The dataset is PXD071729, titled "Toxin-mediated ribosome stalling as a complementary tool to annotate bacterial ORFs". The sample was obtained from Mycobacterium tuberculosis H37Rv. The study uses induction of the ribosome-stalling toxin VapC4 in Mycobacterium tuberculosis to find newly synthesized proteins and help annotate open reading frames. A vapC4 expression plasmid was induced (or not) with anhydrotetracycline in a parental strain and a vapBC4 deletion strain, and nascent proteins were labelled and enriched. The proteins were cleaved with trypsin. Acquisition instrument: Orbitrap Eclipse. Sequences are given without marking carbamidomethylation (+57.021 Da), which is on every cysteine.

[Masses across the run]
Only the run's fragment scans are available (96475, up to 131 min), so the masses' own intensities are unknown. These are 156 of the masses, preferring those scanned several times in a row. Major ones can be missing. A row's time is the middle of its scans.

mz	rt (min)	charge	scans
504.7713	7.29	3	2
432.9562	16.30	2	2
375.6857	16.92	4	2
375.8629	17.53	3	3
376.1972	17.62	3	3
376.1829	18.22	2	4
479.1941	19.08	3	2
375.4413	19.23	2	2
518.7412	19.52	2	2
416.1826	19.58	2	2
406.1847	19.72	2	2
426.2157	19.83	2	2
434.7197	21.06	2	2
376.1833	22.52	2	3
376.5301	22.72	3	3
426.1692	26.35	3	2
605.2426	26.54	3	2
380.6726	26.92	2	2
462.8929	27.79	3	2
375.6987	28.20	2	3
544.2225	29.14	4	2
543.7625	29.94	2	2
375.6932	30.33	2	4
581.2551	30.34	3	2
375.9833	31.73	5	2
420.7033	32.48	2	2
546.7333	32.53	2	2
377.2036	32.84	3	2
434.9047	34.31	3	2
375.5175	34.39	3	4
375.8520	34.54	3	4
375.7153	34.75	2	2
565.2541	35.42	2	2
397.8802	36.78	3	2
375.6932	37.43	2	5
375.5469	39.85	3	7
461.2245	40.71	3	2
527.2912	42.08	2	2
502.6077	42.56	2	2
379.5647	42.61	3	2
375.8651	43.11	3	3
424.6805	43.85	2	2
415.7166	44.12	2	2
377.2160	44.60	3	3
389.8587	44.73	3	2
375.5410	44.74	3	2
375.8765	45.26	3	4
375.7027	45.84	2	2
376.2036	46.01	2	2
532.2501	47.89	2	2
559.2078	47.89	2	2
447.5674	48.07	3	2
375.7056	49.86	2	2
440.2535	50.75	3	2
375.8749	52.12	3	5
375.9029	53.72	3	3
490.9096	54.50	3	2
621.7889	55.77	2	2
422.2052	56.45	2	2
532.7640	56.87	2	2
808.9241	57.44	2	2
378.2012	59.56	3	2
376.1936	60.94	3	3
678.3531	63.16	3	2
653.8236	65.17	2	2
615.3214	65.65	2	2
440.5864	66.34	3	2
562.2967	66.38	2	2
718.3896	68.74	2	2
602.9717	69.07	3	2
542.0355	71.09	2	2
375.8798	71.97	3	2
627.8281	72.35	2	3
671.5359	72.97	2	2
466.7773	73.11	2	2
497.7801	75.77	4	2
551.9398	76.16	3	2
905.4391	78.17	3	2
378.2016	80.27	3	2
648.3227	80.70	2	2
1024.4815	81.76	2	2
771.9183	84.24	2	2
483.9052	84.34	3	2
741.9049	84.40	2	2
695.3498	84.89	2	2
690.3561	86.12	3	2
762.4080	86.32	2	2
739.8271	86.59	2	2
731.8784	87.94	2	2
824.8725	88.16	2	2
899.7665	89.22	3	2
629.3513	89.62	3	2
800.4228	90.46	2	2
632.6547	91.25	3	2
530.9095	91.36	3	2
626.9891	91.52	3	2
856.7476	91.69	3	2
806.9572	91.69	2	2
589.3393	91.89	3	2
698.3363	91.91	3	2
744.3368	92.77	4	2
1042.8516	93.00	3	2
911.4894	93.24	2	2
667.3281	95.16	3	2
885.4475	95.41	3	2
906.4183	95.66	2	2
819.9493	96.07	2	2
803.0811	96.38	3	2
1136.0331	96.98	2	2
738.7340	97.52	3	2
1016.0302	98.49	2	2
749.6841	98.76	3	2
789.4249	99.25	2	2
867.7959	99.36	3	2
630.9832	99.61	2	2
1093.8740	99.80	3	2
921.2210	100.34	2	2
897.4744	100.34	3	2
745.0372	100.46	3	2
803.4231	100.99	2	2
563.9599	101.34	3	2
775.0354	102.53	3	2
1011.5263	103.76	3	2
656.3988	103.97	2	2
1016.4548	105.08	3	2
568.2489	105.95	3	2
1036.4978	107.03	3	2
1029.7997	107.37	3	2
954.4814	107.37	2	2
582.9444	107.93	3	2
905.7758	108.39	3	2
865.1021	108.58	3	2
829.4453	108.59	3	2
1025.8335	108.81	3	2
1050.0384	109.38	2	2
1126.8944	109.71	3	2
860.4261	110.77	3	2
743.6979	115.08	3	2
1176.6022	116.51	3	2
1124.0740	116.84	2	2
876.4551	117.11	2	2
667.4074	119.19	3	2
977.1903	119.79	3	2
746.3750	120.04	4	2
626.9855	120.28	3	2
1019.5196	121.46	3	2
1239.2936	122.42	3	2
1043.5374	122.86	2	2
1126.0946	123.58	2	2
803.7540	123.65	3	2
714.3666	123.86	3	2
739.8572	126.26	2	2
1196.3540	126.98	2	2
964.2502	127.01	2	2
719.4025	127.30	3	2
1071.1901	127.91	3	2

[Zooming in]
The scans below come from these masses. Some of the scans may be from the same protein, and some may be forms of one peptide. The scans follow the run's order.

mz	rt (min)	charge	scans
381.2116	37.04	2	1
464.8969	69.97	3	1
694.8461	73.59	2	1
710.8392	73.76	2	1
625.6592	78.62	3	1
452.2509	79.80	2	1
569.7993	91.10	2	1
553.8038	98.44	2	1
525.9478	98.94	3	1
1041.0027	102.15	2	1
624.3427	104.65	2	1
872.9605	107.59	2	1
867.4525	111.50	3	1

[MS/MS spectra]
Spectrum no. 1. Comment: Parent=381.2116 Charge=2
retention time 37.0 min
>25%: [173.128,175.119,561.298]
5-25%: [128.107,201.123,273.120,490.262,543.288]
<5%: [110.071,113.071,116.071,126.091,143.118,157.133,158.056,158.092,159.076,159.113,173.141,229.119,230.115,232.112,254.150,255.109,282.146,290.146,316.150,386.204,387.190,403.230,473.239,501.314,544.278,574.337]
Labelled peaks:
y1+ +R	175.119
y2+ +D	290.146
y3+ +I	403.230
y4+ +S	490.262
y5+ +A	561.298
b2+ +SI	201.123
y1-NH3+	158.092
y2-NH3+	273.120
y3-NH3+	386.204
y4-NH3+	473.239
y5-H2O+	543.288
y5-NH3+	544.278
b3-H2O+	254.150
a2+	173.128
internal-AS	159.076
internal-ID	229.119
internal-SID	316.150
internal-ASID	387.190
Sequences that fit:
* SIASIDR: 99%
Protein: Flavin-dependent monooxygenase, oxygenase subunit HsaA (hsaA, P9WJA1)

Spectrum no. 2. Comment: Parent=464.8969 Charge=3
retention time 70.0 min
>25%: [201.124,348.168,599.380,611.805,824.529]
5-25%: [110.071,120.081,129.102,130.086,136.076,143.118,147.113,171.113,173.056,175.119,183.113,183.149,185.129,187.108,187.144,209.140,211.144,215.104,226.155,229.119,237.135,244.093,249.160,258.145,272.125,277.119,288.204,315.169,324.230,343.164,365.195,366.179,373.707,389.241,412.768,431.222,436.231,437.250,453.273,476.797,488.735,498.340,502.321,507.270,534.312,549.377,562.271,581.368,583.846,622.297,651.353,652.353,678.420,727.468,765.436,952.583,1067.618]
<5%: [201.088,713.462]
Labelled peaks:
y1+ +R	175.119
y2+ +W(+3.99)	365.195
y3+ +A	436.231
y4+ +A	507.270
y5+ +D	622.297
b2+ +IA	185.129
y2-NH3+	348.168
Sequences that fit:
* IAEAASDIDAAW(+3.99)R: 40%
Protein: Flavin-dependent monooxygenase, oxygenase subunit HsaA (hsaA, P9WJA1), if the peptide is right

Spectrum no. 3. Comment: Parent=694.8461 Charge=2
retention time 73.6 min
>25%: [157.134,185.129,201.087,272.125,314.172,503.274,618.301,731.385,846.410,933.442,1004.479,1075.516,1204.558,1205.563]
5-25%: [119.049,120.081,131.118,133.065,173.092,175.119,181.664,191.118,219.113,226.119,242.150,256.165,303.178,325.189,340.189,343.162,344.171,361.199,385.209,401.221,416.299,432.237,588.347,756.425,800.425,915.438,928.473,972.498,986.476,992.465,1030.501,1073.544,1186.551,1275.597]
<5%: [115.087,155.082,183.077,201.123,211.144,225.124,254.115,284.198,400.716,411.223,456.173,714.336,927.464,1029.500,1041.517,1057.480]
Labelled peaks:
y1+ +R	175.119
y2+ +W	361.199
y3+ +A	432.237
y4+ +A	503.274
y5+ +D	618.301
y6+ +I	731.385
y7+ +D	846.410
y8+ +S	933.442
y9+ +A	1004.479
y10+ +A	1075.516
y11+ +E	1204.558
y12+ +A	1275.597
b2+ +IA	185.129
b3+ +E	314.172
b4+ +A	385.209
y2-NH3+	344.171
y8-H2O+	915.438
y9-H2O+	986.476
y11-H2O+	1186.551
a2+	157.134
internal-AE-CO	173.092
internal-AE-H2O	183.077
internal-AE	201.087
internal-AEA-H2O	254.115
internal-AEA	272.125
internal-AEAA	343.162
y11+ isotope	1205.563
Sequences that fit:
* IAEAASDIDAAWR: 99%
Protein: Flavin-dependent monooxygenase, oxygenase subunit HsaA (hsaA, P9WJA1)

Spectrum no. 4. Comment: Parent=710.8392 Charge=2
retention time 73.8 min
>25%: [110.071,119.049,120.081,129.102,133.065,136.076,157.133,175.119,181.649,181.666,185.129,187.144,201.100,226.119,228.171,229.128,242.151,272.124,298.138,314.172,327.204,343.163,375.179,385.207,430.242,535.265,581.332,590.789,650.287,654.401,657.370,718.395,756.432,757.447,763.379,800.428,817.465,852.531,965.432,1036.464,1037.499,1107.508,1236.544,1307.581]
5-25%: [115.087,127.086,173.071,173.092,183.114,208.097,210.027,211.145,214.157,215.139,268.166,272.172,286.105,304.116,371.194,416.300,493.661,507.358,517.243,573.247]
Against scan 3, this peptide measures about 31.99 Da heavier. Shared peaks include that scan's b2+, b3+, b4+ and y1+. Shifted by that mass: that scan's y4+ to 535.265, y5+ to 650.287, y6+ to 763.379, y8+ to 965.432, y9+ to 1036.464.
Labelled peaks:
y1+ +R	175.119
y4+ +AAW(+31.99)	535.265
y5+ +D	650.287
y6+ +I	763.379
y8+ +SD	965.432
y9+ +A	1036.464
y10+ +A	1107.508
y11+ +E	1236.544
y12+ +A	1307.581
b2+ +IA	185.129
b3+ +E	314.172
b4+ +A	385.207
y2-H2O+	375.179
a2+	157.133
internal-AEA	272.124
internal-AEAA	343.163
internal-IDAA	371.194
Sequences that fit:
* IAEAASDIDAAW(+31.99)R: 85%
Protein: Flavin-dependent monooxygenase, oxygenase subunit HsaA (hsaA, P9WJA1)

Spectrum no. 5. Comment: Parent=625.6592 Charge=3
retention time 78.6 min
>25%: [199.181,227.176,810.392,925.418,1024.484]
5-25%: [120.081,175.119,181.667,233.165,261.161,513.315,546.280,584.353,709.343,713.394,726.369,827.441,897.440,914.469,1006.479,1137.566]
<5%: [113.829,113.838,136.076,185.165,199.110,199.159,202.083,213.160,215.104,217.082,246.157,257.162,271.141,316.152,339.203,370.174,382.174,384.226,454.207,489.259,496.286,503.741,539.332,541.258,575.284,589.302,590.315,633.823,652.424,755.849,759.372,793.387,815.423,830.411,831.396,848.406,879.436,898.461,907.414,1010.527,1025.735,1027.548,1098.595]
Labelled peaks:
y1+ +R	175.119
y4+ +PIQ	513.315
y4++	257.162
y5+ +A	584.353
y6+ +E	713.394
y7+ +N	827.441
y8+ +S	914.469
y9+ +L	1027.548
y10+ +A	1098.595
b2+ +LF	261.161
b9+	848.406
y4-NH3+	496.286
y8-NH3+	897.440
y9-NH3+	1010.527
b8-H2O+	759.372
b9-H2O+	830.411
a2+	233.165
internal-PIQ	339.203
immonium F	120.081
Sequences that fit:
* LFEASGATALSNEAPIQR: 99%
Protein: Flavin-dependent monooxygenase, oxygenase subunit HsaA (hsaA, P9WJA1)

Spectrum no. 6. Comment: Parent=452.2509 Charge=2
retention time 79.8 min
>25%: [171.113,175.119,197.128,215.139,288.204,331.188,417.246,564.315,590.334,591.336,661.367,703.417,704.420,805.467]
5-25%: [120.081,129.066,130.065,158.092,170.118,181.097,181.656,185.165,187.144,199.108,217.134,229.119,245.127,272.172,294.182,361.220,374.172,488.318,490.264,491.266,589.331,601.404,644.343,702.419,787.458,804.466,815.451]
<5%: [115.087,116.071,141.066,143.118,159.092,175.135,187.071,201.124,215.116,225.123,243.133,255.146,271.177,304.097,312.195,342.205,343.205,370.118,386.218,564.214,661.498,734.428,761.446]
Labelled peaks:
y1+ +R	175.119
y2+ +L	288.204
y3+ +E	417.246
y4+ +F	564.315
y5+ +P	661.367
y5++	331.188
b2+ +EI	243.133
y1-NH3+	158.092
y2-NH3+	271.177
y5-NH3+	644.343
b2-H2O+	225.123
a2+	215.139
a3+	312.195
internal-PF-CO	217.134
internal-PF	245.127
internal-PFE	374.172
immonium F	120.081
Sequences that fit:
* EIPFELR: 99%
Protein: Flavin-dependent monooxygenase, oxygenase subunit HsaA (hsaA, P9WJA1)

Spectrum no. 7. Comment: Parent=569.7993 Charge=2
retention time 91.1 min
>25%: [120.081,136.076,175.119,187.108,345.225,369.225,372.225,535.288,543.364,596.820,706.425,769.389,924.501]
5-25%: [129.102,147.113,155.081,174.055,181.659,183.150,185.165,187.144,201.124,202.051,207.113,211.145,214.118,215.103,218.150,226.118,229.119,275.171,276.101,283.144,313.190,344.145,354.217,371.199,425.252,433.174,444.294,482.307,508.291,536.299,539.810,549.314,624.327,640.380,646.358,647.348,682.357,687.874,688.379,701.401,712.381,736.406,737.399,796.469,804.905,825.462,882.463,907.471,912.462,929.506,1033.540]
Labelled peaks:
y1+ +R	175.119
y3+ +GL	345.225
y4+ +V	444.294
y5+ +V	543.364
y6+ +Y	706.425
y7+ +W(+31.99)	924.501
b2+ +DV	215.103
b3+ +W(+31.99)	433.174
y7-NH3+	907.471
a2+	187.108
immonium Y	136.076
Sequences that fit:
* DVW(+31.99)YVVGLR: 90%
Protein: Flavin-dependent monooxygenase, oxygenase subunit HsaA (hsaA, P9WJA1)

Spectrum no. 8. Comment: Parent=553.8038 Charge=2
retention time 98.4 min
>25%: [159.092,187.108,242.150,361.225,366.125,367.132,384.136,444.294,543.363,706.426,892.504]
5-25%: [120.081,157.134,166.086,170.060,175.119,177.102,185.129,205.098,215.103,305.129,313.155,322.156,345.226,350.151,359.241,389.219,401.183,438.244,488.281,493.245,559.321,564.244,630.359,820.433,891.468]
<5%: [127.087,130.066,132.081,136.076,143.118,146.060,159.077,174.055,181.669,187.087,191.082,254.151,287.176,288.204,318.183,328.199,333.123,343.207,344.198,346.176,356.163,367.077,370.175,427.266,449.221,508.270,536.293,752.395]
Against scan 7, this peptide measures about 31.99 Da lighter. Recurring here: that scan's b2+, y1+, y3+, y4+, y5+ and y6+. Shifted by that mass: that scan's b3+ to 401.183, y7+ to 892.504.
Labelled peaks:
y1+ +R	175.119
y2+ +L	288.204
y3+ +G	345.226
y4+ +V	444.294
y5+ +V	543.363
y6+ +Y	706.426
y7+ +W	892.504
b2+ +DV	215.103
b3+ +W	401.183
b4+ +Y	564.244
y3-NH3+	328.199
y4-NH3+	427.266
y7-NH3++	438.244
a2+	187.108
internal-WY-CO	322.156
internal-WY	350.151
internal-VWY	449.221
immonium Y	136.076
immonium W	159.092
Sequences that fit:
* DVWYVVGLR: 99%
Protein: Flavin-dependent monooxygenase, oxygenase subunit HsaA (hsaA, P9WJA1)

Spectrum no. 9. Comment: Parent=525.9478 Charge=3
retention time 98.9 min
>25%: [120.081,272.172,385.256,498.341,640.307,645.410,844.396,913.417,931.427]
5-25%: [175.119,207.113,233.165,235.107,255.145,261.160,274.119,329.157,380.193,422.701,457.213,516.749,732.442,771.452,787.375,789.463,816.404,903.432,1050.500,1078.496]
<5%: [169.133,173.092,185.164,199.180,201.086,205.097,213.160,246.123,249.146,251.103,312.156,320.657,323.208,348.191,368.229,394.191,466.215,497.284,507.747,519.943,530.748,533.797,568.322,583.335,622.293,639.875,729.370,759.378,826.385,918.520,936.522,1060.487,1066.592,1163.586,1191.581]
Labelled peaks:
y1+ +R	175.119
y2+ +P	272.172
y3+ +I	385.256
y4+ +L	498.341
y5+ +F	645.410
y5++	323.208
y6+ +S	732.442
y7+ +G	789.463
b3+ +DGR	329.157
b6+ +PVD	640.307
b6++	320.657
b7+ +F	787.375
b7++	394.191
b8+ +G	844.396
b8++	422.701
b9+ +S	931.427
b9++	466.215
b10+ +F	1078.496
b11+ +L	1191.581
y2-NH3+	255.145
y3-NH3+	368.229
y7-H2O+	771.452
y8-H2O+	918.520
b4-NH3++	205.097
b6-H2O+	622.293
b8-H2O+	826.385
b9-H2O+	913.417
b9-H2O++	457.213
b10-H2O+	1060.487
b10-H2O++	530.748
a7+	759.378
a8+	816.404
a9+	903.432
a10+	1050.500
a11+	1163.586
p-H2O+++	519.943
internal-SF-CO	207.113
internal-FL-CO	233.165
internal-SF	235.107
internal-FL	261.160
internal-PVD	312.156
internal-SFL	348.191
immonium F	120.081
Sequences that fit:
* DGRPVDFGSFLIPR: 99%
Protein: Flavin-dependent monooxygenase, oxygenase subunit HsaA (hsaA, P9WJA1)

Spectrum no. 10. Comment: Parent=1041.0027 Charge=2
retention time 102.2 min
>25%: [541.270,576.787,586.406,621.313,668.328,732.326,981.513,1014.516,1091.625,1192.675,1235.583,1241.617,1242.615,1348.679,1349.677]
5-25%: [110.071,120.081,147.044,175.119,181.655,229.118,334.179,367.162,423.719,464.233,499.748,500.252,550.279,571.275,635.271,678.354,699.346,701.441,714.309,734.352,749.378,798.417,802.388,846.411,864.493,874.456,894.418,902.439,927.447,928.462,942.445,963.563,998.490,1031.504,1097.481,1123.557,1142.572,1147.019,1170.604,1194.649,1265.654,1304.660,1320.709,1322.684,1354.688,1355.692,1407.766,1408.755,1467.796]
Labelled peaks:
y6+	635.271
y7+ +P	732.326
b3+ +AYV	334.179
b8+	902.439
b9+ +E	1031.504
b11+ +FG	1235.583
b12+ +L	1348.679
y6-CH4SO+	571.275
y7-CH4SO+	668.328
y7-H2O+	714.309
a8+	874.456
internal-PPGD	367.162
immonium H	110.071
immonium F	120.081
b12+ isotope	1349.677
Sequences that fit:
* AYVIFGNHEFGLPPGDTM(+15.99)V via the M+1 peak: 65%
Protein: Flavin-dependent monooxygenase, oxygenase subunit HsaA (hsaA, P9WJA1), if the peptide is right

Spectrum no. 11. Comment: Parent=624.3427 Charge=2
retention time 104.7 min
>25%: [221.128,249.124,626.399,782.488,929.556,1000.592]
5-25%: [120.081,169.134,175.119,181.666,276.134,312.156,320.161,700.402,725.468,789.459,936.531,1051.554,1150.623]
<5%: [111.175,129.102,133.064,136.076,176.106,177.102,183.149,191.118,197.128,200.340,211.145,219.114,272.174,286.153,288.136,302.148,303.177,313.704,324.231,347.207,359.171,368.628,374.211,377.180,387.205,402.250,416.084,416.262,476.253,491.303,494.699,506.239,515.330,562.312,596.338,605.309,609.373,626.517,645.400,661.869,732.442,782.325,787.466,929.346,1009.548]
Against scan 9, this peptide measures about 328.15 Da lighter. Shared peaks include that scan's y1+, y2+, y5+, y6+ and y7+. Shifted by that mass: scan 9's b6+ to 312.156 (b3+ here).
Labelled peaks:
y1+ +R	175.119
y2+ +P	272.174
y5+ +FLI	645.400
y6+ +S	732.442
y7+ +G	789.459
y8+ +F	936.531
y9+ +D	1051.554
y10+ +V	1150.623
b2+ +PV	197.128
b3+ +D	312.156
a2+	169.134
immonium F	120.081
Sequences that fit:
* PVDFGSFLIPR: 90%
Protein: Flavin-dependent monooxygenase, oxygenase subunit HsaA (hsaA, P9WJA1)

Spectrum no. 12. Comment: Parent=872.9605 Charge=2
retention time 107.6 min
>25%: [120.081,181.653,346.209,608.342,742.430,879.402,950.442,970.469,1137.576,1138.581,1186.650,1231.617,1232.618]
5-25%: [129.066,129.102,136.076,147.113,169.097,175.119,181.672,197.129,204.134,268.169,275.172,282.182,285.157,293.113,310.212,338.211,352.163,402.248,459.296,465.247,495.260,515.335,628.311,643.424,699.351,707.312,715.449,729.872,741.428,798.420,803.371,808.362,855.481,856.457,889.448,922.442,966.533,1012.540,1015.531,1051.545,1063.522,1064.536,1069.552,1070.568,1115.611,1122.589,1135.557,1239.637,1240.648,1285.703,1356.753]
Labelled peaks:
y1+ +K	147.113
y2+ +G	204.134
y3+ +A	275.172
y4+ +A	346.209
y5+ +L	459.296
y7+ +AL	643.424
y11+	1137.576
b3+ +(-17.03)-QLI	338.211
b6+ +GNV	608.342
y1-H2O+	129.102
a2+	197.129
a3+	310.212
immonium Y	136.076
Sequences that fit:
* (-17.03)-QLIGNVSDEYALLAAGK: 99%
Protein: Flavin-dependent monooxygenase, oxygenase subunit HsaA (hsaA, P9WJA1)
Likely co-fragmented peptide: VDHIYAVGDVIGFPALAATSMEQGR, charge 3, m/z 873.11; its peaks: y1+ 175.119, b3+ 352.163, b4+ 465.247, b5+ 628.311, b6+ 699.351, y6+ 707.312, b7+ 798.420, y7+ 808.362, y8+ 879.402, y9+ 950.442, b9+ 970.469, y10+ 1063.522, y12+ 1231.617, b12+ 1239.637

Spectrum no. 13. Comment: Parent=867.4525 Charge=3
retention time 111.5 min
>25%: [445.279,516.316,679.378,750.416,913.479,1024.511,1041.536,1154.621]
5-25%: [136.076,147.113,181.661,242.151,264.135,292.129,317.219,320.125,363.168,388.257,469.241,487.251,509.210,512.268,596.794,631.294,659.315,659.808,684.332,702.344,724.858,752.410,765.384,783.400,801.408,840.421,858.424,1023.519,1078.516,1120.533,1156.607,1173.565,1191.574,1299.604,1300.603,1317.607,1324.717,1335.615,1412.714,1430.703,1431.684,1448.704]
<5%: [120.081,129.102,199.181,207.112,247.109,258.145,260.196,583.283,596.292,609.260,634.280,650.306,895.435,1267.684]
Labelled peaks: no ion series assigned
Sequences that fit: no confident match
Several fragments fit a peptide of similar m/z: GTGTGINTVGFDASGLIQYAYAGAGLK, charge 3, m/z 868.11; its peaks: y1+ 147.113, y2+ 260.196, y3+ 317.219, y4+ 388.257, y5+ 445.279, b6+ 487.251, y6+ 516.316, y7+ 679.378, b8+ 702.344, y8+ 750.416, b9+ 801.408, y9+ 913.479, y10+ 1041.536, b12+ 1120.533, y11+ 1154.621, y13+ 1324.717, b15+ 1335.615, b16+ 1448.704

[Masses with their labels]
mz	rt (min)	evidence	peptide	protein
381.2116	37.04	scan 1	SIASIDR	hsaA
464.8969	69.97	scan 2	IAEAASDIDAAW(+3.99)R (only a guess)	hsaA, if the peptide is right
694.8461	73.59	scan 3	IAEAASDIDAAWR	hsaA
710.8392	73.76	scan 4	IAEAASDIDAAW(+31.99)R	hsaA
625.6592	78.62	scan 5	LFEASGATALSNEAPIQR	hsaA
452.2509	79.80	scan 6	EIPFELR	hsaA
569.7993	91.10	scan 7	DVW(+31.99)YVVGLR	hsaA
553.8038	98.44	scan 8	DVWYVVGLR	hsaA
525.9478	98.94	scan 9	DGRPVDFGSFLIPR	hsaA
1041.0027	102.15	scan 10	AYVIFGNHEFGLPPGDTM(+15.99)V via the M+1 peak (uncertain)	hsaA, if the peptide is right
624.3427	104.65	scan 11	PVDFGSFLIPR	hsaA
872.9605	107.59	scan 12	(-17.03)-QLIGNVSDEYALLAAGK	hsaA
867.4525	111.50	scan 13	unlabelled	-

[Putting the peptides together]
- Scans 1, 3, 4, 5, 6, 7, 8, 9, 11 and 12: 8 peptides of Flavin-dependent monooxygenase, oxygenase subunit HsaA (hsaA, P9WJA1). These scans cover residues 160-173, 180-188, 283-319 and 333-357 of its 394 residues. Scans 2 and 10 may belong here too.